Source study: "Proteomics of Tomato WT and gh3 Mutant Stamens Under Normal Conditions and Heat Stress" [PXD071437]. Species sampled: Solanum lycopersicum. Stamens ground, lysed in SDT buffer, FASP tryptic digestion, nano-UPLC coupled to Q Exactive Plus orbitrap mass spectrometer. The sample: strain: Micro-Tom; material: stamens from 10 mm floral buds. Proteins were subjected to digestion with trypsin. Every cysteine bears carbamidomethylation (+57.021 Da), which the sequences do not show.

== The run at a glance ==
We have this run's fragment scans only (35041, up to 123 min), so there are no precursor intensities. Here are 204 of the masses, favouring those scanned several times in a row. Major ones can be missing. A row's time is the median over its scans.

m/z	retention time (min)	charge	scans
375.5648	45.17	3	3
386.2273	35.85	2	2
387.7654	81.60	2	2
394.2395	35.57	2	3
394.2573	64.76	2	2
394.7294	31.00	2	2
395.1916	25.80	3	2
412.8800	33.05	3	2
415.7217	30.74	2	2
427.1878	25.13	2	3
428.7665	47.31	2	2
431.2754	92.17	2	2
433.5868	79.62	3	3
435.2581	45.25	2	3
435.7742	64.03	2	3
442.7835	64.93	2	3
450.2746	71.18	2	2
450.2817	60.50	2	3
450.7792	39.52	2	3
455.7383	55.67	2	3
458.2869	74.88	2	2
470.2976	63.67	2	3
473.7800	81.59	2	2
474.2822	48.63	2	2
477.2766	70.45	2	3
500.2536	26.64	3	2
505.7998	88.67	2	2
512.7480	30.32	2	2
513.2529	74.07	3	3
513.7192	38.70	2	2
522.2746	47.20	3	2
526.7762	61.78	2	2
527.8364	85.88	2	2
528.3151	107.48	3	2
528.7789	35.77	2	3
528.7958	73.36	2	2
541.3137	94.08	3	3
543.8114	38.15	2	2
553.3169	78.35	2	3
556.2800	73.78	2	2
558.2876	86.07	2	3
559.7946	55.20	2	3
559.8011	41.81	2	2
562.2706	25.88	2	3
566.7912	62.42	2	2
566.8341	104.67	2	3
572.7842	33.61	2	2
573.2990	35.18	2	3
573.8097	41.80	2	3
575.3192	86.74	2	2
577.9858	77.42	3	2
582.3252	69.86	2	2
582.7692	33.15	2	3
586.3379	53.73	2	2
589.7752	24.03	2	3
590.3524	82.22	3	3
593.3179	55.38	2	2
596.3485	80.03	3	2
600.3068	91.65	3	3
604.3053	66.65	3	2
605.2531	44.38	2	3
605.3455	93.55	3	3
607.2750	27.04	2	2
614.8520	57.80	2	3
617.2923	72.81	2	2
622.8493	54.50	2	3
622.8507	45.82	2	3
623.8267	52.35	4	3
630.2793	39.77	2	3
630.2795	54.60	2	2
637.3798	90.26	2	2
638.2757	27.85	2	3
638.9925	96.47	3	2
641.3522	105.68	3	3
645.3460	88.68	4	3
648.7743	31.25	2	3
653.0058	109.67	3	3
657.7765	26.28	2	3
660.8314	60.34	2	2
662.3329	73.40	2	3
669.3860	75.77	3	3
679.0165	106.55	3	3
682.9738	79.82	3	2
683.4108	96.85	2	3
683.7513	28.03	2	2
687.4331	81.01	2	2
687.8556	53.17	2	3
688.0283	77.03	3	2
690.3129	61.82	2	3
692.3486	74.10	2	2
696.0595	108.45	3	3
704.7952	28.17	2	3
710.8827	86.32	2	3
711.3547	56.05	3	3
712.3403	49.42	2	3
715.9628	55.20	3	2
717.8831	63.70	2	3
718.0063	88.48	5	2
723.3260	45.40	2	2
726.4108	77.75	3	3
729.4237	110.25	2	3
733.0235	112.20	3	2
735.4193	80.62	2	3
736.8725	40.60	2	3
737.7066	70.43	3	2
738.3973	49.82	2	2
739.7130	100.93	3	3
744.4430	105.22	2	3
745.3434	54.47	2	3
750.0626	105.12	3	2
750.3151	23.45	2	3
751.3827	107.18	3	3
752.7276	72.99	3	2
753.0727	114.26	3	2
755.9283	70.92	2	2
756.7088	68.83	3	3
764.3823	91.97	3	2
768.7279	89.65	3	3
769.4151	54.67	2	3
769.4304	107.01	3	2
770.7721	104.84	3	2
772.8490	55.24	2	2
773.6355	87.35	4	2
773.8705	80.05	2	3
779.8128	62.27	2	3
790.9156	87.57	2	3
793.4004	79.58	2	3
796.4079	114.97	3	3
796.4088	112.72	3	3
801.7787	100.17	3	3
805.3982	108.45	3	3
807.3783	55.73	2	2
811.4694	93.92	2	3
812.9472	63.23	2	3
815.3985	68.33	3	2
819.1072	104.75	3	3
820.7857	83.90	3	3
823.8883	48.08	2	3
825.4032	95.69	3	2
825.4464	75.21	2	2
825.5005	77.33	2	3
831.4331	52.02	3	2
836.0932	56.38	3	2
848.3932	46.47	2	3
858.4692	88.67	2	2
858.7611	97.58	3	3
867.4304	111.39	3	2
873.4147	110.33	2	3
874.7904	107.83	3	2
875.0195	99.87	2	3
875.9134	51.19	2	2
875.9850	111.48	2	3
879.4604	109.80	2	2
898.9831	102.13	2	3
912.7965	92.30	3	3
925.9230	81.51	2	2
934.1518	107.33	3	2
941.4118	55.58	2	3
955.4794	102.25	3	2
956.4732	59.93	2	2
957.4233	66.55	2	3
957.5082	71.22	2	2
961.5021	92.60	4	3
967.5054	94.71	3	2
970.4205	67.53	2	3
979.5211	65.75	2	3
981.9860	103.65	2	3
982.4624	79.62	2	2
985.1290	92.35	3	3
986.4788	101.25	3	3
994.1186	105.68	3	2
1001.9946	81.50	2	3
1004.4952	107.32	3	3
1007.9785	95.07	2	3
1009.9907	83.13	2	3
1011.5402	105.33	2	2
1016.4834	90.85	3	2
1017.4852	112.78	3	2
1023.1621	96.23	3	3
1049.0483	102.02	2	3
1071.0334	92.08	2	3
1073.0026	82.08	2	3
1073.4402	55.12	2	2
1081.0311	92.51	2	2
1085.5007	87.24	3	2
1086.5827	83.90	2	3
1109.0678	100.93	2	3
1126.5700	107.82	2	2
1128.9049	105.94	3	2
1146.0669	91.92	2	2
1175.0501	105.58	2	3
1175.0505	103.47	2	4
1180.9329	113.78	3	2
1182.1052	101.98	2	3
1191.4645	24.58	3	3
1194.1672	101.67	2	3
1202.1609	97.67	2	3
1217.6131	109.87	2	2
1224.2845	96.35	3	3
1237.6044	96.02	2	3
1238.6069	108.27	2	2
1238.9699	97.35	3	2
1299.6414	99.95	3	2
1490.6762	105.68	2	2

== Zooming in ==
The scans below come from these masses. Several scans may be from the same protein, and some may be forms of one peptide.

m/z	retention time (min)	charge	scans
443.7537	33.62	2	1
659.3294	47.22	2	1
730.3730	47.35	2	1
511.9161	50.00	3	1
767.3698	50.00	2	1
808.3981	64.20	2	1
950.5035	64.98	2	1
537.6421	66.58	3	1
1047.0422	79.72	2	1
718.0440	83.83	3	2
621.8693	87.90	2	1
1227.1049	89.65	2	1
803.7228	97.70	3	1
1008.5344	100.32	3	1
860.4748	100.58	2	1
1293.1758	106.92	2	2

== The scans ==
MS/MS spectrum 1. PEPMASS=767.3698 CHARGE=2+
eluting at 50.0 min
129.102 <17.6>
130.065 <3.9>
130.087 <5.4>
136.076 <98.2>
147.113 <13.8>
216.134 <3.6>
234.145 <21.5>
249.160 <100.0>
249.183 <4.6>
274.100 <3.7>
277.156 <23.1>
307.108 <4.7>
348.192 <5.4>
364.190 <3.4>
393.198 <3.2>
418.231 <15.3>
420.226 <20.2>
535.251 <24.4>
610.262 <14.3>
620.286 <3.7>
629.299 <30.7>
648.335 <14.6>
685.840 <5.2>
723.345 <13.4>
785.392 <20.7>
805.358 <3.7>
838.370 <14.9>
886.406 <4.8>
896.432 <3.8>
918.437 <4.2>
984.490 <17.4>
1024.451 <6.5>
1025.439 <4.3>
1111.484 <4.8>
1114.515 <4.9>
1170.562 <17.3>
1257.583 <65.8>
Sequence: YLSGEAQHIDWSK (good)
Peak identities:
129.102 <17.6> = y1-H2O
130.065 <3.9> = unassigned
130.087 <5.4> = y1-NH3
136.076 <98.2> = imm(Y)
147.113 <13.8> = y1
216.134 <3.6> = y2-H2O
234.145 <21.5> = y2
249.160 <100.0> = a2
249.183 <4.6> = unassigned
274.100 <3.7> = unassigned
277.156 <23.1> = b2
307.108 <4.7> = unassigned
348.192 <5.4> = unassigned
364.190 <3.4> = b3
393.198 <3.2> = y6++
418.231 <15.3> = unassigned
420.226 <20.2> = y3
535.251 <24.4> = y4
610.262 <14.3> = unassigned
620.286 <3.7> = y11-H2O++
629.299 <30.7> = y11++
648.335 <14.6> = y5
685.840 <5.2> = y12++
723.345 <13.4> = unassigned
785.392 <20.7> = y6
805.358 <3.7> = unassigned
838.370 <14.9> = unassigned
886.406 <4.8> = b8
896.432 <3.8> = y7-NH3
918.437 <4.2> = unassigned
984.490 <17.4> = y8
1024.451 <6.5> = unassigned
1025.439 <4.3> = unassigned
1111.484 <4.8> = unassigned
1114.515 <4.9> = b10
1170.562 <17.3> = y10
1257.583 <65.8> = y11

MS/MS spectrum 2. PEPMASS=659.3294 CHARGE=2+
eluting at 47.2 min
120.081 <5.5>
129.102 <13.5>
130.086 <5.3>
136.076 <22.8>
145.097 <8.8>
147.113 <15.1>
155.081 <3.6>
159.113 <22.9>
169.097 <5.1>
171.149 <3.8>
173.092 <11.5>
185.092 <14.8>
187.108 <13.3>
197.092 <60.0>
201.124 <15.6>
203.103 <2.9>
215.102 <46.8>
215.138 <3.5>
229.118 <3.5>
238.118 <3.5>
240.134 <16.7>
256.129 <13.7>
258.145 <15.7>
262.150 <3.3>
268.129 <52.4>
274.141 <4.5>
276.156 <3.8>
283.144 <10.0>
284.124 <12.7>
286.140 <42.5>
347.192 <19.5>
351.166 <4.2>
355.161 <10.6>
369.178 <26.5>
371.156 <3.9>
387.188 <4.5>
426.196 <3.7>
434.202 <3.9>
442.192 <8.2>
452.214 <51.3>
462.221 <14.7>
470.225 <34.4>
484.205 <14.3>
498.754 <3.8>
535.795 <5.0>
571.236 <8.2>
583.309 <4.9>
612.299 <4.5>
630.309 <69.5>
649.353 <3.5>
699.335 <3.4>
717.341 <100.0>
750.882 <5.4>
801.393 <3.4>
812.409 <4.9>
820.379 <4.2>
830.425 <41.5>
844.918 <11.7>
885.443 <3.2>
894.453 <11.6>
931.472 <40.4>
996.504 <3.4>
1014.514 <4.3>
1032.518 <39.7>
Sequence: [+42.0106]-ATATTLSPADAEK (firm)
Peak identities:
120.081 <5.5> = unassigned
129.102 <13.5> = y1-H2O
130.086 <5.3> = y1-NH3
136.076 <22.8> = unassigned
145.097 <8.8> = TA-CO internal
147.113 <15.1> = y1
155.081 <3.6> = TA-H2O internal
159.113 <22.9> = unassigned
169.097 <5.1> = PA internal
171.149 <3.8> = unassigned
173.092 <11.5> = TA internal
185.092 <14.8> = SP internal
187.108 <13.3> = a2
197.092 <60.0> = b2-H2O
201.124 <15.6> = LS internal
203.103 <2.9> = TT internal
215.102 <46.8> = b2
215.138 <3.5> = TL internal
229.118 <3.5> = unassigned
238.118 <3.5> = SPA-H2O internal
240.134 <16.7> = unassigned
256.129 <13.7> = SPA internal
258.145 <15.7> = a3
262.150 <3.3> = unassigned
268.129 <52.4> = b3-H2O
274.141 <4.5> = TAT internal
276.156 <3.8> = y2
283.144 <10.0> = unassigned
284.124 <12.7> = PAD internal
286.140 <42.5> = b3
347.192 <19.5> = y3
351.166 <4.2> = unassigned
355.161 <10.6> = PADA internal
369.178 <26.5> = b4-H2O
371.156 <3.9> = SPAD internal
387.188 <4.5> = b4
426.196 <3.7> = unassigned
434.202 <3.9> = unassigned
442.192 <8.2> = unassigned
452.214 <51.3> = unassigned
462.221 <14.7> = y4
470.225 <34.4> = b5-H2O
484.205 <14.3> = PADAE internal
498.754 <3.8> = unassigned
535.795 <5.0> = unassigned
571.236 <8.2> = unassigned
583.309 <4.9> = b6-H2O
612.299 <4.5> = y6-H2O
630.309 <69.5> = y6
649.353 <3.5> = unassigned
699.335 <3.4> = y7-H2O
717.341 <100.0> = y7
750.882 <5.4> = unassigned
801.393 <3.4> = unassigned
812.409 <4.9> = y8-H2O
820.379 <4.2> = unassigned
830.425 <41.5> = y8
844.918 <11.7> = unassigned
885.443 <3.2> = unassigned
894.453 <11.6> = unassigned
931.472 <40.4> = y9
996.504 <3.4> = unassigned
1014.514 <4.3> = y10-H2O
1032.518 <39.7> = y10

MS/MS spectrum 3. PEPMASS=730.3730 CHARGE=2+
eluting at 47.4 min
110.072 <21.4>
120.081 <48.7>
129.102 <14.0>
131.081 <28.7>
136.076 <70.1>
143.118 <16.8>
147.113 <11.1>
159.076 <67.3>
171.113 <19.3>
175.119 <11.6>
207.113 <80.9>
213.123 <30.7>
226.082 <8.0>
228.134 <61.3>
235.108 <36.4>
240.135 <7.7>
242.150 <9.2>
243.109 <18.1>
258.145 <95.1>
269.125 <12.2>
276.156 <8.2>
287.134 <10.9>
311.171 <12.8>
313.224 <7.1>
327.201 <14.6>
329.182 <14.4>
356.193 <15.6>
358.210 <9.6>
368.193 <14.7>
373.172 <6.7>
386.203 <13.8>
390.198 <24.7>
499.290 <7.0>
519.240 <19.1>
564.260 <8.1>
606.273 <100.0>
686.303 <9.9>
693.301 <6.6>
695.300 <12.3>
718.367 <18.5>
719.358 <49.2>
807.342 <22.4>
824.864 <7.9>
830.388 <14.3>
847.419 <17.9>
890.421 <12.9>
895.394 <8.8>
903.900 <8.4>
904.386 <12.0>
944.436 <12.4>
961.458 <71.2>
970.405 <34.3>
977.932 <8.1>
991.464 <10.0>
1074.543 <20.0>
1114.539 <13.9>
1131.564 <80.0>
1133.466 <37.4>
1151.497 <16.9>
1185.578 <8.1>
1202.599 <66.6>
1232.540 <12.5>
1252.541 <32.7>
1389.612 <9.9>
Sequence: SAVAGLNQISENEK (firm)
Peak identities:
110.072 <21.4> = unassigned
120.081 <48.7> = unassigned
129.102 <14.0> = y1-H2O
131.081 <28.7> = a2
136.076 <70.1> = unassigned
143.118 <16.8> = AV-CO internal
147.113 <11.1> = y1
159.076 <67.3> = b2
171.113 <19.3> = AV internal
175.119 <11.6> = unassigned
207.113 <80.9> = unassigned
213.123 <30.7> = unassigned
226.082 <8.0> = unassigned
228.134 <61.3> = LN internal
235.108 <36.4> = unassigned
240.135 <7.7> = b3-H2O
242.150 <9.2> = QI internal
243.109 <18.1> = NQ internal
258.145 <95.1> = b3
269.125 <12.2> = unassigned
276.156 <8.2> = y2
287.134 <10.9> = unassigned
311.171 <12.8> = b4-H2O
313.224 <7.1> = unassigned
327.201 <14.6> = unassigned
329.182 <14.4> = b4
356.193 <15.6> = LNQ internal
358.210 <9.6> = a5
368.193 <14.7> = b5-H2O
373.172 <6.7> = y3-NH3
386.203 <13.8> = b5
390.198 <24.7> = y3
499.290 <7.0> = b6
519.240 <19.1> = y4
564.260 <8.1> = unassigned
606.273 <100.0> = y5
686.303 <9.9> = unassigned
693.301 <6.6> = unassigned
695.300 <12.3> = unassigned
718.367 <18.5> = unassigned
719.358 <49.2> = y6
807.342 <22.4> = unassigned
824.864 <7.9> = unassigned
830.388 <14.3> = y7-NH3
847.419 <17.9> = y7
890.421 <12.9> = unassigned
895.394 <8.8> = unassigned
903.900 <8.4> = unassigned
904.386 <12.0> = unassigned
944.436 <12.4> = y8-NH3
961.458 <71.2> = y8
970.405 <34.3> = unassigned
977.932 <8.1> = unassigned
991.464 <10.0> = unassigned
1074.543 <20.0> = y9
1114.539 <13.9> = y10-NH3
1131.564 <80.0> = y10
1133.466 <37.4> = unassigned
1151.497 <16.9> = unassigned
1185.578 <8.1> = y11-NH3
1202.599 <66.6> = y11
1232.540 <12.5> = unassigned
1252.541 <32.7> = unassigned
1389.612 <9.9> = unassigned
Probably mixed in: AYFSATSAHTCTGDGNAMVAR/3 at m/z 729.99, with y1 175.119, b2 235.108, y7 718.367, y9 890.421, y10 991.464, y11 1151.497, y12 1252.541

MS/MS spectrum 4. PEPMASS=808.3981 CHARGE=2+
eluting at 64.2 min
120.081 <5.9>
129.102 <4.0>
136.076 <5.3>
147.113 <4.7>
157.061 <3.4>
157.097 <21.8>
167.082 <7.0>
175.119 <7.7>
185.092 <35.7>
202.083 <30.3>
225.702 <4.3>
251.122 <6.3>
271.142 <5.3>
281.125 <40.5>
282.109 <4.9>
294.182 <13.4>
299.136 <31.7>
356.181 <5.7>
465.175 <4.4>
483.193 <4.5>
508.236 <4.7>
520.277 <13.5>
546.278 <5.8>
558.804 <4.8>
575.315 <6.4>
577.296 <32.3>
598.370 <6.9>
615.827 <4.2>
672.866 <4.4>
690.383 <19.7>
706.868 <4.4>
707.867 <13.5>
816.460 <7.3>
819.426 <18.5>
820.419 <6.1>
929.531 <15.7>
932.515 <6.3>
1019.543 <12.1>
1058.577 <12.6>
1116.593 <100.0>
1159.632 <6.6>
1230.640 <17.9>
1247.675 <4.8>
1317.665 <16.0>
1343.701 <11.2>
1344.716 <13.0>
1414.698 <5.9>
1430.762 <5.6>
Sequence: SNPSNPSIELGPEFK (firm)
Peak identities:
120.081 <5.9> = imm(F)
129.102 <4.0> = y1-H2O
136.076 <5.3> = unassigned
147.113 <4.7> = y1
157.061 <3.4> = unassigned
157.097 <21.8> = PS-CO internal
167.082 <7.0> = PS-H2O internal
175.119 <7.7> = unassigned
185.092 <35.7> = PS internal
202.083 <30.3> = b2
225.702 <4.3> = unassigned
251.122 <6.3> = unassigned
271.142 <5.3> = a3
281.125 <40.5> = b3-H2O
282.109 <4.9> = b3-NH3
294.182 <13.4> = y2
299.136 <31.7> = b3
356.181 <5.7> = unassigned
465.175 <4.4> = unassigned
483.193 <4.5> = unassigned
508.236 <4.7> = unassigned
520.277 <13.5> = y4
546.278 <5.8> = unassigned
558.804 <4.8> = y10++
575.315 <6.4> = unassigned
577.296 <32.3> = y5
598.370 <6.9> = unassigned
615.827 <4.2> = y11++
672.866 <4.4> = unassigned
690.383 <19.7> = y6
706.868 <4.4> = unassigned
707.867 <13.5> = y13++
816.460 <7.3> = unassigned
819.426 <18.5> = y7
820.419 <6.1> = unassigned
929.531 <15.7> = unassigned
932.515 <6.3> = y8
1019.543 <12.1> = y9
1058.577 <12.6> = unassigned
1116.593 <100.0> = y10
1159.632 <6.6> = unassigned
1230.640 <17.9> = y11
1247.675 <4.8> = unassigned
1317.665 <16.0> = y12
1343.701 <11.2> = unassigned
1344.716 <13.0> = unassigned
1414.698 <5.9> = unassigned
1430.762 <5.6> = unassigned

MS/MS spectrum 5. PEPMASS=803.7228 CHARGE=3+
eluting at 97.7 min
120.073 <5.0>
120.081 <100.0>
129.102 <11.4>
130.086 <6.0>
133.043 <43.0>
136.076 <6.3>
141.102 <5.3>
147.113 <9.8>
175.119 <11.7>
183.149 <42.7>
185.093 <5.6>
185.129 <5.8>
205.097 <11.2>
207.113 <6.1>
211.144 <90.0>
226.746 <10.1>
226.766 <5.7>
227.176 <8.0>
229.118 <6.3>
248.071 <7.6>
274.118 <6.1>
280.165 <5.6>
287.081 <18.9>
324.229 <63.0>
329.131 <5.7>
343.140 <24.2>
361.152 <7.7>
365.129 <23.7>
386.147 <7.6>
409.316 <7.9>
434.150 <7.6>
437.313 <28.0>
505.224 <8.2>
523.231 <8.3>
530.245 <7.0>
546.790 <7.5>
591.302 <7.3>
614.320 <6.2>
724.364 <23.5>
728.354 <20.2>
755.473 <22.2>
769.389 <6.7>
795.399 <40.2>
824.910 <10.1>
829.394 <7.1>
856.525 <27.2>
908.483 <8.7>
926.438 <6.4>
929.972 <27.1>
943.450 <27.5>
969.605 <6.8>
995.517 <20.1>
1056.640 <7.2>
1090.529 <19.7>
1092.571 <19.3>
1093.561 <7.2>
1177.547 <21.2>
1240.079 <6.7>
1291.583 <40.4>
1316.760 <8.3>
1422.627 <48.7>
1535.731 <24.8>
Sequence: FGCSVPLLLMNSFNTHDDTLK (firm)
Peak identities:
120.073 <5.0> = unassigned
120.081 <100.0> = imm(F)
129.102 <11.4> = y1-H2O
130.086 <6.0> = y1-NH3
133.043 <43.0> = imm(C(cam))
136.076 <6.3> = unassigned
141.102 <5.3> = unassigned
147.113 <9.8> = y1
175.119 <11.7> = unassigned
183.149 <42.7> = unassigned
185.093 <5.6> = unassigned
185.129 <5.8> = unassigned
205.097 <11.2> = b2
207.113 <6.1> = unassigned
211.144 <90.0> = unassigned
226.746 <10.1> = unassigned
226.766 <5.7> = unassigned
227.176 <8.0> = unassigned
229.118 <6.3> = unassigned
248.071 <7.6> = unassigned
274.118 <6.1> = unassigned
280.165 <5.6> = unassigned
287.081 <18.9> = unassigned
324.229 <63.0> = PLL internal
329.131 <5.7> = unassigned
343.140 <24.2> = unassigned
361.152 <7.7> = unassigned
365.129 <23.7> = b3
386.147 <7.6> = unassigned
409.316 <7.9> = unassigned
434.150 <7.6> = b4-H2O
437.313 <28.0> = PLLL internal
505.224 <8.2> = unassigned
523.231 <8.3> = unassigned
530.245 <7.0> = unassigned
546.790 <7.5> = unassigned
591.302 <7.3> = y5
614.320 <6.2> = unassigned
724.364 <23.5> = unassigned
728.354 <20.2> = y6
755.473 <22.2> = unassigned
769.389 <6.7> = unassigned
795.399 <40.2> = unassigned
824.910 <10.1> = y14++
829.394 <7.1> = y7
856.525 <27.2> = unassigned
908.483 <8.7> = unassigned
926.438 <6.4> = y8-NH3
929.972 <27.1> = y16++
943.450 <27.5> = y8
969.605 <6.8> = unassigned
995.517 <20.1> = unassigned
1056.640 <7.2> = unassigned
1090.529 <19.7> = y9
1092.571 <19.3> = unassigned
1093.561 <7.2> = unassigned
1177.547 <21.2> = y10
1240.079 <6.7> = unassigned
1291.583 <40.4> = y11
1316.760 <8.3> = unassigned
1422.627 <48.7> = y12
1535.731 <24.8> = y13

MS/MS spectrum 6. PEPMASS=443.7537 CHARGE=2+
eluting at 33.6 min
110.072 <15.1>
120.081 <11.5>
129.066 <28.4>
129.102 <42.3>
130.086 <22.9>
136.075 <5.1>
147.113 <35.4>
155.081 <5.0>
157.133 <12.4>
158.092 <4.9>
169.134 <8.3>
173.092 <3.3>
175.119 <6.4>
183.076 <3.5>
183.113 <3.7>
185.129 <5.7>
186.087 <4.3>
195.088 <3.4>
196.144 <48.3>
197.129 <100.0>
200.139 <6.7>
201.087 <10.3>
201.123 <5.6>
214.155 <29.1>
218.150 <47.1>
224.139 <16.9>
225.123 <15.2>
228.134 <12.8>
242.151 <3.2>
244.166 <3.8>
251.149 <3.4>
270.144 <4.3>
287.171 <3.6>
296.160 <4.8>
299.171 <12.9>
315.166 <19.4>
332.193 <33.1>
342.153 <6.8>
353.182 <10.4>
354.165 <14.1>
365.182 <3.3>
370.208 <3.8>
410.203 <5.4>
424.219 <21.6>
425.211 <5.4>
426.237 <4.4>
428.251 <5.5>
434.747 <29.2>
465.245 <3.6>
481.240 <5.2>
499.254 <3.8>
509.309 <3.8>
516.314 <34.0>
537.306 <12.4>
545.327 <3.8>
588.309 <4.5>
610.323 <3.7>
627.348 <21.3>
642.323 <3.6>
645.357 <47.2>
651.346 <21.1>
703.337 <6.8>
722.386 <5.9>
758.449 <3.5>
Sequence: QIEALNAK (firm)
Peak identities:
110.072 <15.1> = unassigned
120.081 <11.5> = unassigned
129.066 <28.4> = unassigned
129.102 <42.3> = y1-H2O
130.086 <22.9> = y1-NH3
136.075 <5.1> = unassigned
147.113 <35.4> = y1
155.081 <5.0> = unassigned
157.133 <12.4> = AL-CO internal
158.092 <4.9> = NA-CO internal
169.134 <8.3> = unassigned
173.092 <3.3> = EA-CO internal
175.119 <6.4> = unassigned
183.076 <3.5> = EA-H2O internal
183.113 <3.7> = unassigned
185.129 <5.7> = AL internal
186.087 <4.3> = NA internal
195.088 <3.4> = unassigned
196.144 <48.3> = unassigned
197.129 <100.0> = unassigned
200.139 <6.7> = y2-H2O
201.087 <10.3> = EA internal
201.123 <5.6> = y2-NH3
214.155 <29.1> = a2
218.150 <47.1> = y2
224.139 <16.9> = b2-H2O
225.123 <15.2> = b2-NH3
228.134 <12.8> = LN internal
242.151 <3.2> = b2
244.166 <3.8> = unassigned
251.149 <3.4> = unassigned
270.144 <4.3> = unassigned
287.171 <3.6> = unassigned
296.160 <4.8> = unassigned
299.171 <12.9> = ALN internal
315.166 <19.4> = y3-NH3
332.193 <33.1> = y3
342.153 <6.8> = unassigned
353.182 <10.4> = b3-H2O
354.165 <14.1> = b3-NH3
365.182 <3.3> = unassigned
370.208 <3.8> = ALNA internal
410.203 <5.4> = unassigned
424.219 <21.6> = b4-H2O
425.211 <5.4> = unassigned
426.237 <4.4> = unassigned
428.251 <5.5> = y4-NH3
434.747 <29.2> = precursor-H2O++
465.245 <3.6> = unassigned
481.240 <5.2> = unassigned
499.254 <3.8> = unassigned
509.309 <3.8> = unassigned
516.314 <34.0> = y5
537.306 <12.4> = b5-H2O
545.327 <3.8> = unassigned
588.309 <4.5> = unassigned
610.323 <3.7> = unassigned
627.348 <21.3> = y6-H2O
642.323 <3.6> = unassigned
645.357 <47.2> = y6
651.346 <21.1> = b6-H2O
703.337 <6.8> = unassigned
722.386 <5.9> = b7-H2O
758.449 <3.5> = unassigned

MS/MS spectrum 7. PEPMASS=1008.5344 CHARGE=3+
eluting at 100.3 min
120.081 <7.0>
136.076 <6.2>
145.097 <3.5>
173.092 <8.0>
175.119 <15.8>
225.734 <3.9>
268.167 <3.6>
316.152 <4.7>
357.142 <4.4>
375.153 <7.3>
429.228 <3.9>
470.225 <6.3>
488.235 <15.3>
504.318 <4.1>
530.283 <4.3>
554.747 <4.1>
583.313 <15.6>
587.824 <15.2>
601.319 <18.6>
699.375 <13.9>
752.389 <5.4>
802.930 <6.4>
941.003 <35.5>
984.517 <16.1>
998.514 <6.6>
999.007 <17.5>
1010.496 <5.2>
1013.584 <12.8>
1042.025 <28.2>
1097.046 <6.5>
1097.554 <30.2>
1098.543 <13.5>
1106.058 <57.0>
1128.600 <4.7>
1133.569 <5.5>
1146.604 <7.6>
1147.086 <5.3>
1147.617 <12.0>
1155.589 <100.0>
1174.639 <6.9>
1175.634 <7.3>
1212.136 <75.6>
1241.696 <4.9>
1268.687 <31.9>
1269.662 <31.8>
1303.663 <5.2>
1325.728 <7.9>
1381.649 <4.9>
Sequence: ATSDLLLVQSDLYTLTDEGYVIRNPAR (good)
Peak identities:
120.081 <7.0> = unassigned
136.076 <6.2> = imm(Y)
145.097 <3.5> = a2
173.092 <8.0> = b2
175.119 <15.8> = y1
225.734 <3.9> = unassigned
268.167 <3.6> = unassigned
316.152 <4.7> = SDL internal
357.142 <4.4> = b4-H2O
375.153 <7.3> = b4
429.228 <3.9> = unassigned
470.225 <6.3> = b5-H2O
488.235 <15.3> = b5
504.318 <4.1> = unassigned
530.283 <4.3> = unassigned
554.747 <4.1> = unassigned
583.313 <15.6> = b6-H2O
587.824 <15.2> = y10++
601.319 <18.6> = b6
699.375 <13.9> = unassigned
752.389 <5.4> = y13++
802.930 <6.4> = y14++
941.003 <35.5> = y16++
984.517 <16.1> = unassigned
998.514 <6.6> = y17++
999.007 <17.5> = unassigned
1010.496 <5.2> = unassigned
1013.584 <12.8> = unassigned
1042.025 <28.2> = y18++
1097.046 <6.5> = y19-H2O++
1097.554 <30.2> = y19-NH3++
1098.543 <13.5> = unassigned
1106.058 <57.0> = y19++
1128.600 <4.7> = unassigned
1133.569 <5.5> = unassigned
1146.604 <7.6> = y20-H2O++
1147.086 <5.3> = y20-NH3++
1147.617 <12.0> = unassigned
1155.589 <100.0> = y20++
1174.639 <6.9> = y10
1175.634 <7.3> = y10 M+1
1212.136 <75.6> = y21++
1241.696 <4.9> = unassigned
1268.687 <31.9> = y22++
1269.662 <31.8> = unassigned
1303.663 <5.2> = unassigned
1325.728 <7.9> = unassigned
1381.649 <4.9> = unassigned

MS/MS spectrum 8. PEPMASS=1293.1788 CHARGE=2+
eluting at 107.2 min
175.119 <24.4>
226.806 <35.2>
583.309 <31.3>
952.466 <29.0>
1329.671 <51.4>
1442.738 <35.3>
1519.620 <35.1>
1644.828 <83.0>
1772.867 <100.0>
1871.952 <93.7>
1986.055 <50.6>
Sequence: ATSDLLLVQSDLYTLTDEGYVIR (good)
Peak identities:
175.119 <24.4> = y1
226.806 <35.2> = unassigned
583.309 <31.3> = b6-H2O
952.466 <29.0> = y8
1329.671 <51.4> = y11
1442.738 <35.3> = y12
1519.620 <35.1> = unassigned
1644.828 <83.0> = y14
1772.867 <100.0> = y15
1871.952 <93.7> = y16
1986.055 <50.6> = unassigned

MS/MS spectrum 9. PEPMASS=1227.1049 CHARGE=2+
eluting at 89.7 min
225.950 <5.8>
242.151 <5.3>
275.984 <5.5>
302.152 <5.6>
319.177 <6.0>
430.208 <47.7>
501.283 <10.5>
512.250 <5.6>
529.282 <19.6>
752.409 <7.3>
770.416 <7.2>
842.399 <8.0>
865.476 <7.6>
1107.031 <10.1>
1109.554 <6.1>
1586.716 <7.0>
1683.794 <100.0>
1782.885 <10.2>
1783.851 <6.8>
Sequence: IQPFGQVPAYQDEDITLFESR (good)
Peak identities:
225.950 <5.8> = unassigned
242.151 <5.3> = b2
275.984 <5.5> = unassigned
302.152 <5.6> = PFG internal
319.177 <6.0> = unassigned
430.208 <47.7> = QPFG internal
501.283 <10.5> = unassigned
512.250 <5.6> = unassigned
529.282 <19.6> = PFGQV internal
752.409 <7.3> = y6
770.416 <7.2> = b7
842.399 <8.0> = y14++
865.476 <7.6> = y7
1107.031 <10.1> = unassigned
1109.554 <6.1> = y9
1586.716 <7.0> = y13
1683.794 <100.0> = y14
1782.885 <10.2> = y15
1783.851 <6.8> = unassigned

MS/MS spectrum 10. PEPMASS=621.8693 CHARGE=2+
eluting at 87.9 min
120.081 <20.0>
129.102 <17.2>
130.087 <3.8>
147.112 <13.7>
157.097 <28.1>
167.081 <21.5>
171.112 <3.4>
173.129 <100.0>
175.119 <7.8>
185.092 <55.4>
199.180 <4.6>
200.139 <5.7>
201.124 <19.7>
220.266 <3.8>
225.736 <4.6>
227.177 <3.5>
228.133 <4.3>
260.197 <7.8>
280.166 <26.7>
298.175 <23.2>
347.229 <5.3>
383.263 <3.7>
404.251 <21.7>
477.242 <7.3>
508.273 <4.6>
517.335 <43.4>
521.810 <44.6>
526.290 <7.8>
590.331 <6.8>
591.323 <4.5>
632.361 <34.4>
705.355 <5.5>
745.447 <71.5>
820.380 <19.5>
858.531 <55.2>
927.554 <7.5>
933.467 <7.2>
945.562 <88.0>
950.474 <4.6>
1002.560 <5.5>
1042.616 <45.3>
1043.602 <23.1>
Sequence: SIPSIIDLGSLK (firm)
Peak identities:
120.081 <20.0> = unassigned
129.102 <17.2> = y1-H2O
130.087 <3.8> = y1-NH3
147.112 <13.7> = y1
157.097 <28.1> = PS-CO internal
167.081 <21.5> = PS-H2O internal
171.112 <3.4> = LG internal
173.129 <100.0> = a2
175.119 <7.8> = unassigned
185.092 <55.4> = PS internal
199.180 <4.6> = II-CO internal
200.139 <5.7> = unassigned
201.124 <19.7> = b2
220.266 <3.8> = unassigned
225.736 <4.6> = unassigned
227.177 <3.5> = II internal
228.133 <4.3> = unassigned
260.197 <7.8> = y2
280.166 <26.7> = b3-H2O
298.175 <23.2> = b3
347.229 <5.3> = y3
383.263 <3.7> = unassigned
404.251 <21.7> = y4
477.242 <7.3> = unassigned
508.273 <4.6> = unassigned
517.335 <43.4> = y5
521.810 <44.6> = y10++
526.290 <7.8> = PSIID internal
590.331 <6.8> = unassigned
591.323 <4.5> = unassigned
632.361 <34.4> = y6
705.355 <5.5> = unassigned
745.447 <71.5> = y7
820.380 <19.5> = unassigned
858.531 <55.2> = y8
927.554 <7.5> = y9-H2O
933.467 <7.2> = unassigned
945.562 <88.0> = y9
950.474 <4.6> = unassigned
1002.560 <5.5> = unassigned
1042.616 <45.3> = y10
1043.602 <23.1> = unassigned
Probably mixed in: NKLEFTVVLDDITSNR/3 at m/z 622.00, with y1 175.119, y4 477.242, y5 590.331, y6 705.355, y7 820.380, y8 933.467

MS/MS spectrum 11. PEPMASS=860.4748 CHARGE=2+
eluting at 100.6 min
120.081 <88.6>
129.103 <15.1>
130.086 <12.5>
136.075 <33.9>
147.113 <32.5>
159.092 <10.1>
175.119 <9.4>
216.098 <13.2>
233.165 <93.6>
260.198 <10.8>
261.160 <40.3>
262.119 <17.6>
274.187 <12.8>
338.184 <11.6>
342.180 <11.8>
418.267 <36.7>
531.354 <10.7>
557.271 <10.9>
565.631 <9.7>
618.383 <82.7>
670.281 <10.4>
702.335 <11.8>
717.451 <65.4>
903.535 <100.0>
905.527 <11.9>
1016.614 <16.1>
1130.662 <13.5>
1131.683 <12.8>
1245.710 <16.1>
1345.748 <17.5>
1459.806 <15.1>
Sequence: IFNTNNLWVSLSAIK (firm)
Peak identities:
120.081 <88.6> = imm(F)
129.103 <15.1> = y1-H2O
130.086 <12.5> = y1-NH3
136.075 <33.9> = unassigned
147.113 <32.5> = y1
159.092 <10.1> = imm(W)
175.119 <9.4> = unassigned
216.098 <13.2> = NT internal
233.165 <93.6> = a2
260.198 <10.8> = y2
261.160 <40.3> = b2
262.119 <17.6> = FN internal
274.187 <12.8> = unassigned
338.184 <11.6> = unassigned
342.180 <11.8> = NNL internal
418.267 <36.7> = y4
531.354 <10.7> = y5
557.271 <10.9> = unassigned
565.631 <9.7> = unassigned
618.383 <82.7> = y6
670.281 <10.4> = unassigned
702.335 <11.8> = unassigned
717.451 <65.4> = y7
903.535 <100.0> = y8
905.527 <11.9> = unassigned
1016.614 <16.1> = y9
1130.662 <13.5> = y10
1131.683 <12.8> = unassigned
1245.710 <16.1> = unassigned
1345.748 <17.5> = y12
1459.806 <15.1> = y13

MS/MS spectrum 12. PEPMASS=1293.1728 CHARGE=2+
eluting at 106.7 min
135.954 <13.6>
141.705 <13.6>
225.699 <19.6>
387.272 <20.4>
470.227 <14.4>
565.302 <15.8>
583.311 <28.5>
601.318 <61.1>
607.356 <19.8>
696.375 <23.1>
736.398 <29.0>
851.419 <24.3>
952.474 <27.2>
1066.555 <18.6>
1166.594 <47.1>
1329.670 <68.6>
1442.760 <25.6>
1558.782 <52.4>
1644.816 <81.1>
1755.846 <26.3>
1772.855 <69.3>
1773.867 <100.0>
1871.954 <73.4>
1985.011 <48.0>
Same precursor as scan 8 and at about the same time. Shared peaks include scan 8's y8, y11, y12, y14, y15 and y16.
Sequence: ATSDLLLVQSDLYTLTDEGYVIR (firm)
Peak identities:
135.954 <13.6> = unassigned
141.705 <13.6> = unassigned
225.699 <19.6> = unassigned
387.272 <20.4> = y3
470.227 <14.4> = b5-H2O
565.302 <15.8> = unassigned
583.311 <28.5> = b6-H2O
601.318 <61.1> = b6
607.356 <19.8> = y5
696.375 <23.1> = unassigned
736.398 <29.0> = y6
851.419 <24.3> = y7
952.474 <27.2> = y8
1066.555 <18.6> = unassigned
1166.594 <47.1> = y10
1329.670 <68.6> = y11
1442.760 <25.6> = y12
1558.782 <52.4> = unassigned
1644.816 <81.1> = y14
1755.846 <26.3> = y15-NH3
1772.855 <69.3> = y15
1773.867 <100.0> = y15 M+1
1871.954 <73.4> = y16
1985.011 <48.0> = y17

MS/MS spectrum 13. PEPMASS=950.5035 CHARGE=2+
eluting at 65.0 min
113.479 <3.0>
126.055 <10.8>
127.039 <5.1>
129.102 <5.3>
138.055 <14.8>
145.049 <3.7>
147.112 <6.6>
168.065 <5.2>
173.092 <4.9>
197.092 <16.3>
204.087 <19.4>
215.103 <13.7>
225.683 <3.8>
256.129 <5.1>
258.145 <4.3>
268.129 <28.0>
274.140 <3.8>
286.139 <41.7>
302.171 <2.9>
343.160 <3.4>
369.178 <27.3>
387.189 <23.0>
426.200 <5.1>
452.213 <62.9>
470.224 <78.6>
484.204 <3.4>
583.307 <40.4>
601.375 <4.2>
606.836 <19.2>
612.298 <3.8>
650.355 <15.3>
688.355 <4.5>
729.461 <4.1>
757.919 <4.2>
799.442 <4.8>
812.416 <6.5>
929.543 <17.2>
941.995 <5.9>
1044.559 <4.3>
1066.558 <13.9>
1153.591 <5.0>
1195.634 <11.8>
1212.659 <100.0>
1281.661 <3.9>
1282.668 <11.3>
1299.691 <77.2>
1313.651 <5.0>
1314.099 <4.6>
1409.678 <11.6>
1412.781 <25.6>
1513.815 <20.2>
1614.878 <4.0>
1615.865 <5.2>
Against scan 2, the neutral mass is about 582.35 Da heavier. Shared peaks include scan 2's b2, b3, b4 and y1. Shifted by that mass: scan 2's y3 to 929.543 (y8 here), y4 to 1044.559 (y9 here), y6 to 1212.659 (y11 here), y7 to 1299.691 (y12 here), y8 to 1412.781 (y13 here).
Sequence: [+42.0106]-ATATTLSPADAEKLNNLK (firm)
Peak identities:
113.479 <3.0> = unassigned
126.055 <10.8> = unassigned
127.039 <5.1> = unassigned
129.102 <5.3> = y1-H2O
138.055 <14.8> = unassigned
145.049 <3.7> = unassigned
147.112 <6.6> = y1
168.065 <5.2> = unassigned
173.092 <4.9> = TA internal
197.092 <16.3> = b2-H2O
204.087 <19.4> = unassigned
215.103 <13.7> = b2
225.683 <3.8> = unassigned
256.129 <5.1> = SPA internal
258.145 <4.3> = a3
268.129 <28.0> = b3-H2O
274.140 <3.8> = TAT internal
286.139 <41.7> = b3
302.171 <2.9> = TLS internal
343.160 <3.4> = unassigned
369.178 <27.3> = b4-H2O
387.189 <23.0> = b4
426.200 <5.1> = unassigned
452.213 <62.9> = unassigned
470.224 <78.6> = b5-H2O
484.204 <3.4> = PADAE internal
583.307 <40.4> = b6-H2O
601.375 <4.2> = y5
606.836 <19.2> = y11++
612.298 <3.8> = PADAEK internal
650.355 <15.3> = y12++
688.355 <4.5> = b7
729.461 <4.1> = y6
757.919 <4.2> = unassigned
799.442 <4.8> = unassigned
812.416 <6.5> = unassigned
929.543 <17.2> = y8
941.995 <5.9> = precursor-NH3++
1044.559 <4.3> = y9
1066.558 <13.9> = unassigned
1153.591 <5.0> = unassigned
1195.634 <11.8> = y11-NH3
1212.659 <100.0> = y11
1281.661 <3.9> = y12-H2O
1282.668 <11.3> = y12-NH3
1299.691 <77.2> = y12
1313.651 <5.0> = unassigned
1314.099 <4.6> = unassigned
1409.678 <11.6> = unassigned
1412.781 <25.6> = y13
1513.815 <20.2> = y14
1614.878 <4.0> = y15
1615.865 <5.2> = unassigned

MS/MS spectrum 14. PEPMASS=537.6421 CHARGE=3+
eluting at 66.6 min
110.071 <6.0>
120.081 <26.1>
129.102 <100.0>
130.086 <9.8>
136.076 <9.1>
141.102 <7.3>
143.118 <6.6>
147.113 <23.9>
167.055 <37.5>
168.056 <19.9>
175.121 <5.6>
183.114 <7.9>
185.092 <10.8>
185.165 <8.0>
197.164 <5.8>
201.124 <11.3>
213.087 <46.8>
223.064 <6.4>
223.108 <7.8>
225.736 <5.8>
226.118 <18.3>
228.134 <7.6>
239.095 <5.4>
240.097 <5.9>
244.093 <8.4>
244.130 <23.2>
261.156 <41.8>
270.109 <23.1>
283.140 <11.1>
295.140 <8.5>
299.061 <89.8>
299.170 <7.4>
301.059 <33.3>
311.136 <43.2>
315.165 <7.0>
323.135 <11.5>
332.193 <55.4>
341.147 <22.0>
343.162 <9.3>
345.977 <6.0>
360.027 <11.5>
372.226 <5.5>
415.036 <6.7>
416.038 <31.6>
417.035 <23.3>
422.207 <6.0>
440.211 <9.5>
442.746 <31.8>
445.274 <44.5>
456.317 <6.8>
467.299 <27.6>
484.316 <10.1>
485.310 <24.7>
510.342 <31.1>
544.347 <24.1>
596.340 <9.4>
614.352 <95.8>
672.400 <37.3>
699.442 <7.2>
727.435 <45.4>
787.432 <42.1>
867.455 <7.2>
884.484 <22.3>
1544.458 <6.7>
Sequence: SGVKLEIPDGAVIANK (firm)
Peak identities:
110.071 <6.0> = unassigned
120.081 <26.1> = unassigned
129.102 <100.0> = y1-H2O
130.086 <9.8> = y1-NH3
136.076 <9.1> = unassigned
141.102 <7.3> = unassigned
143.118 <6.6> = unassigned
147.113 <23.9> = y1
167.055 <37.5> = unassigned
168.056 <19.9> = unassigned
175.121 <5.6> = unassigned
183.114 <7.9> = unassigned
185.092 <10.8> = PD-CO internal
185.165 <8.0> = unassigned
197.164 <5.8> = unassigned
201.124 <11.3> = unassigned
213.087 <46.8> = PD internal
223.064 <6.4> = unassigned
223.108 <7.8> = unassigned
225.736 <5.8> = unassigned
226.118 <18.3> = b3-H2O
228.134 <7.6> = GAV internal
239.095 <5.4> = unassigned
240.097 <5.9> = unassigned
244.093 <8.4> = DGA internal
244.130 <23.2> = b3
261.156 <41.8> = y2
270.109 <23.1> = PDG internal
283.140 <11.1> = unassigned
295.140 <8.5> = unassigned
299.061 <89.8> = unassigned
299.170 <7.4> = IAN internal
301.059 <33.3> = unassigned
311.136 <43.2> = unassigned
315.165 <7.0> = y3-NH3
323.135 <11.5> = unassigned
332.193 <55.4> = y3
341.147 <22.0> = PDGA internal
343.162 <9.3> = DGAV internal
345.977 <6.0> = unassigned
360.027 <11.5> = unassigned
372.226 <5.5> = b4
415.036 <6.7> = unassigned
416.038 <31.6> = unassigned
417.035 <23.3> = unassigned
422.207 <6.0> = unassigned
440.211 <9.5> = PDGAV internal
442.746 <31.8> = y9++
445.274 <44.5> = y4
456.317 <6.8> = unassigned
467.299 <27.6> = b5-H2O
484.316 <10.1> = KLEI internal
485.310 <24.7> = b5
510.342 <31.1> = unassigned
544.347 <24.1> = y5
596.340 <9.4> = b6-H2O
614.352 <95.8> = b6
672.400 <37.3> = y7
699.442 <7.2> = a7
727.435 <45.4> = b7
787.432 <42.1> = y8
867.455 <7.2> = y9-NH3
884.484 <22.3> = y9
1544.458 <6.7> = unassigned

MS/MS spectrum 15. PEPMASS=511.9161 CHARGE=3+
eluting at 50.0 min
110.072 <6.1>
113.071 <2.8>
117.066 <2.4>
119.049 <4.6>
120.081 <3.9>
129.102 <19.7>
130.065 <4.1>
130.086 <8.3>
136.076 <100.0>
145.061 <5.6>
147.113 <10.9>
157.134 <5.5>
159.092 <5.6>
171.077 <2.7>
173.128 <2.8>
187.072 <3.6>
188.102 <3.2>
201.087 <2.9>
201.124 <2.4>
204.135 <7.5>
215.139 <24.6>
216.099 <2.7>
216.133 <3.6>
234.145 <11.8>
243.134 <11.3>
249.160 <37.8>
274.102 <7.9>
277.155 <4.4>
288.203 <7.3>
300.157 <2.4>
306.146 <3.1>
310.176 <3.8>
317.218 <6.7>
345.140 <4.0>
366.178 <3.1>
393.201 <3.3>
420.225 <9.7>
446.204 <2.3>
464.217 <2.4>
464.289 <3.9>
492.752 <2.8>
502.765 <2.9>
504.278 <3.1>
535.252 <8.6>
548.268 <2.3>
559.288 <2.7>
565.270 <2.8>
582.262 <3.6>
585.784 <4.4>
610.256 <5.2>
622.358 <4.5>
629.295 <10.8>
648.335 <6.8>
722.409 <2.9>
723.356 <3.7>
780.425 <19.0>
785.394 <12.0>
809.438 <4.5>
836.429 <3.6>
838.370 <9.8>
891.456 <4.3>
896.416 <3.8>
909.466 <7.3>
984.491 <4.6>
Same neutral mass as scan 1, at another charge and at about the same time. Recurring here: scan 1's y2, y3, y4, y5, y6, y6++, y8 and y11++.
Sequence: YLSGEAQHIDWSK (good)
Peak identities:
110.072 <6.1> = imm(H)
113.071 <2.8> = unassigned
117.066 <2.4> = SG-CO internal
119.049 <4.6> = unassigned
120.081 <3.9> = unassigned
129.102 <19.7> = y1-H2O
130.065 <4.1> = unassigned
130.086 <8.3> = y1-NH3
136.076 <100.0> = imm(Y)
145.061 <5.6> = SG internal
147.113 <10.9> = y1
157.134 <5.5> = unassigned
159.092 <5.6> = imm(W)
171.077 <2.7> = unassigned
173.128 <2.8> = LS-CO internal
187.072 <3.6> = GE internal
188.102 <3.2> = unassigned
201.087 <2.9> = EA internal
201.124 <2.4> = LS internal
204.135 <7.5> = unassigned
215.139 <24.6> = unassigned
216.099 <2.7> = unassigned
216.133 <3.6> = y2-H2O
234.145 <11.8> = y2
243.134 <11.3> = unassigned
249.160 <37.8> = a2
274.102 <7.9> = SGE internal
277.155 <4.4> = b2
288.203 <7.3> = unassigned
300.157 <2.4> = unassigned
306.146 <3.1> = unassigned
310.176 <3.8> = unassigned
317.218 <6.7> = unassigned
345.140 <4.0> = SGEA internal
366.178 <3.1> = HID internal
393.201 <3.3> = y6++
420.225 <9.7> = y3
446.204 <2.3> = unassigned
464.217 <2.4> = unassigned
464.289 <3.9> = unassigned
492.752 <2.8> = y8++
502.765 <2.9> = unassigned
504.278 <3.1> = unassigned
535.252 <8.6> = y4
548.268 <2.3> = y9-H2O++
559.288 <2.7> = unassigned
565.270 <2.8> = unassigned
582.262 <3.6> = unassigned
585.784 <4.4> = y10++
610.256 <5.2> = unassigned
622.358 <4.5> = unassigned
629.295 <10.8> = y11++
648.335 <6.8> = y5
722.409 <2.9> = unassigned
723.356 <3.7> = unassigned
780.425 <19.0> = unassigned
785.394 <12.0> = y6
809.438 <4.5> = unassigned
836.429 <3.6> = unassigned
838.370 <9.8> = unassigned
891.456 <4.3> = unassigned
896.416 <3.8> = unassigned
909.466 <7.3> = unassigned
984.491 <4.6> = y8
Probably mixed in: LEGTSAFIGK/2 at m/z 511.78, with y2 204.135, b2 243.134, b3 300.157, y3 317.218, y4 464.289, y6 622.358, y8 780.425, y9 909.466

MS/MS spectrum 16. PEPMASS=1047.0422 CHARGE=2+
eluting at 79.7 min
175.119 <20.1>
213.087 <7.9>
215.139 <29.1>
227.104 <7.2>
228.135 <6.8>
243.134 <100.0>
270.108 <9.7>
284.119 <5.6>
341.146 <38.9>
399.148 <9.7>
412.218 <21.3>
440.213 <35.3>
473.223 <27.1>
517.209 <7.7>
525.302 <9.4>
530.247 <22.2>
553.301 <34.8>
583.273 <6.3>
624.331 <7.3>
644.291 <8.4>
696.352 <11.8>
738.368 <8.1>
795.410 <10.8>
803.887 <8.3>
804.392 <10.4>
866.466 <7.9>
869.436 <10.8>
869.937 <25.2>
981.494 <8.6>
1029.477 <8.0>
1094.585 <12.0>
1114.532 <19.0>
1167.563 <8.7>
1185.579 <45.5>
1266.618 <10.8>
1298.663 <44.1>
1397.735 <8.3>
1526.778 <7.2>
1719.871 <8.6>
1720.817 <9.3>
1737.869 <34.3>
Sequence: LEIPDGAVIANKDINGPEDI (firm)
Peak identities:
175.119 <20.1> = unassigned
213.087 <7.9> = PD internal
215.139 <29.1> = a2
227.104 <7.2> = PE internal
228.135 <6.8> = IN internal
243.134 <100.0> = b2
270.108 <9.7> = PDG internal
284.119 <5.6> = unassigned
341.146 <38.9> = PDGA internal
399.148 <9.7> = GPED internal
412.218 <21.3> = unassigned
440.213 <35.3> = PDGAV internal
473.223 <27.1> = y4
517.209 <7.7> = unassigned
525.302 <9.4> = unassigned
530.247 <22.2> = y5
553.301 <34.8> = PDGAVI internal
583.273 <6.3> = unassigned
624.331 <7.3> = unassigned
644.291 <8.4> = y6
696.352 <11.8> = b7
738.368 <8.1> = unassigned
795.410 <10.8> = b8
803.887 <8.3> = unassigned
804.392 <10.4> = unassigned
866.466 <7.9> = unassigned
869.436 <10.8> = y17++
869.937 <25.2> = unassigned
981.494 <8.6> = b19++
1029.477 <8.0> = unassigned
1094.585 <12.0> = unassigned
1114.532 <19.0> = y10
1167.563 <8.7> = y11-H2O
1185.579 <45.5> = y11
1266.618 <10.8> = unassigned
1298.663 <44.1> = y12
1397.735 <8.3> = y13
1526.778 <7.2> = unassigned
1719.871 <8.6> = y17-H2O
1720.817 <9.3> = y17-NH3
1737.869 <34.3> = y17

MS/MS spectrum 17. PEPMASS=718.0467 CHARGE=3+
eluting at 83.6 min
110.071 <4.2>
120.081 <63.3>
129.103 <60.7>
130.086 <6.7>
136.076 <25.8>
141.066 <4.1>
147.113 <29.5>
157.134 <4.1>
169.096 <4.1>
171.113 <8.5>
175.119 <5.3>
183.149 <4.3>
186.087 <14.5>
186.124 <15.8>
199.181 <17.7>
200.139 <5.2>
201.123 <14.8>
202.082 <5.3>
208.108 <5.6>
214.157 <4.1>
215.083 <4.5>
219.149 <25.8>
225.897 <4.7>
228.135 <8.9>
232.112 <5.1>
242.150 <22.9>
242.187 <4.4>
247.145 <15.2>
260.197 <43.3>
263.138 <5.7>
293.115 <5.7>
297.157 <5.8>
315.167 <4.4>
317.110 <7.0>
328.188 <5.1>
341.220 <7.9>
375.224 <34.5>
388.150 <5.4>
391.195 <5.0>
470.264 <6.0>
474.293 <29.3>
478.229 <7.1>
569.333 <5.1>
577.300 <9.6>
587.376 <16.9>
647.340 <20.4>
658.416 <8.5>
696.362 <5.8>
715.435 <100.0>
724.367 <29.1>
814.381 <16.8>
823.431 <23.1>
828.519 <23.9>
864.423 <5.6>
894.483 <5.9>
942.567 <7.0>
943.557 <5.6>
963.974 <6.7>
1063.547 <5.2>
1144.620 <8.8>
Sequence: GKEYVFVANSDNLGAIVDLK (firm)
Peak identities:
110.071 <4.2> = unassigned
120.081 <63.3> = imm(F)
129.103 <60.7> = y1-H2O
130.086 <6.7> = y1-NH3
136.076 <25.8> = imm(Y)
141.066 <4.1> = unassigned
147.113 <29.5> = y1
157.134 <4.1> = unassigned
169.096 <4.1> = b2-NH3
171.113 <8.5> = VA internal
175.119 <5.3> = unassigned
183.149 <4.3> = unassigned
186.087 <14.5> = AN internal
186.124 <15.8> = b2
199.181 <17.7> = unassigned
200.139 <5.2> = NL-CO internal
201.123 <14.8> = unassigned
202.082 <5.3> = NS internal
208.108 <5.6> = unassigned
214.157 <4.1> = unassigned
215.083 <4.5> = unassigned
219.149 <25.8> = VF-CO internal
225.897 <4.7> = unassigned
228.135 <8.9> = NL internal
232.112 <5.1> = unassigned
242.150 <22.9> = LGA internal
242.187 <4.4> = y2-H2O
247.145 <15.2> = VF internal
260.197 <43.3> = y2
263.138 <5.7> = YV internal
293.115 <5.7> = EY internal
297.157 <5.8> = b3-H2O
315.167 <4.4> = b3
317.110 <7.0> = NSD internal
328.188 <5.1> = IVD internal
341.220 <7.9> = GAIV internal
375.224 <34.5> = y3
388.150 <5.4> = ANSD internal
391.195 <5.0> = unassigned
470.264 <6.0> = unassigned
474.293 <29.3> = y4
478.229 <7.1> = b4
569.333 <5.1> = unassigned
577.300 <9.6> = b5
587.376 <16.9> = y5
647.340 <20.4> = unassigned
658.416 <8.5> = y6
696.362 <5.8> = unassigned
715.435 <100.0> = y7
724.367 <29.1> = b6
814.381 <16.8> = unassigned
823.431 <23.1> = b7
828.519 <23.9> = y8
864.423 <5.6> = unassigned
894.483 <5.9> = b8
942.567 <7.0> = y9
943.557 <5.6> = unassigned
963.974 <6.7> = unassigned
1063.547 <5.2> = unassigned
1144.620 <8.8> = y11

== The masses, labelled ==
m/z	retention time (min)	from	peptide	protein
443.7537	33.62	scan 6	QIEALNAK	UTP--glucose-1-phosphate uridylyltransferase (A0A3Q7IRS4)
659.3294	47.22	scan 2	[+42.0106]-ATATTLSPADAEK	UTP--glucose-1-phosphate uridylyltransferase (A0A3Q7IRS4)
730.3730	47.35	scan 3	SAVAGLNQISENEK	UTP--glucose-1-phosphate uridylyltransferase (A0A3Q7IRS4)
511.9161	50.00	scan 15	YLSGEAQHIDWSK	UTP--glucose-1-phosphate uridylyltransferase (A0A3Q7IRS4)
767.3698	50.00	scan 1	YLSGEAQHIDWSK	UTP--glucose-1-phosphate uridylyltransferase (A0A3Q7IRS4)
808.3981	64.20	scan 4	SNPSNPSIELGPEFK	UTP--glucose-1-phosphate uridylyltransferase (A0A3Q7IRS4)
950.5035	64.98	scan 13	[+42.0106]-ATATTLSPADAEKLNNLK	UTP--glucose-1-phosphate uridylyltransferase (A0A3Q7IRS4)
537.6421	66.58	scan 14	SGVKLEIPDGAVIANK	UTP--glucose-1-phosphate uridylyltransferase (A0A3Q7IRS4)
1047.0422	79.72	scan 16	LEIPDGAVIANKDINGPEDI	UTP--glucose-1-phosphate uridylyltransferase (A0A3Q7IRS4)
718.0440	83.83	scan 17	GKEYVFVANSDNLGAIVDLK	UTP--glucose-1-phosphate uridylyltransferase (A0A3Q7IRS4)
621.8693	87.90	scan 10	SIPSIIDLGSLK	UTP--glucose-1-phosphate uridylyltransferase (A0A3Q7IRS4)
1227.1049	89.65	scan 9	IQPFGQVPAYQDEDITLFESR	glutathione transferase (K4DH15)
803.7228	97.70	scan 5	FGCSVPLLLMNSFNTHDDTLK	UTP--glucose-1-phosphate uridylyltransferase (A0A3Q7IRS4)
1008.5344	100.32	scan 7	ATSDLLLVQSDLYTLTDEGYVIRNPAR	UTP--glucose-1-phosphate uridylyltransferase (A0A3Q7IRS4)
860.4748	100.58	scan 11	IFNTNNLWVSLSAIK	UTP--glucose-1-phosphate uridylyltransferase (A0A3Q7IRS4)
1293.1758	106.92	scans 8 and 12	ATSDLLLVQSDLYTLTDEGYVIR	UTP--glucose-1-phosphate uridylyltransferase (A0A3Q7IRS4)

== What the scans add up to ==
- Scans 1, 2, 3, 4, 5, 6, 7, 8, 10, 11, 12, 13, 14, 15, 16 and 17: 14 peptides of UTP--glucose-1-phosphate uridylyltransferase (LOC101248935, A0A3Q7IRS4). These scans cover residues 2-33, 43-55, 124-152, 219-238, 298-312, 368-409, 420-431 and 454-477 of its 477 residues.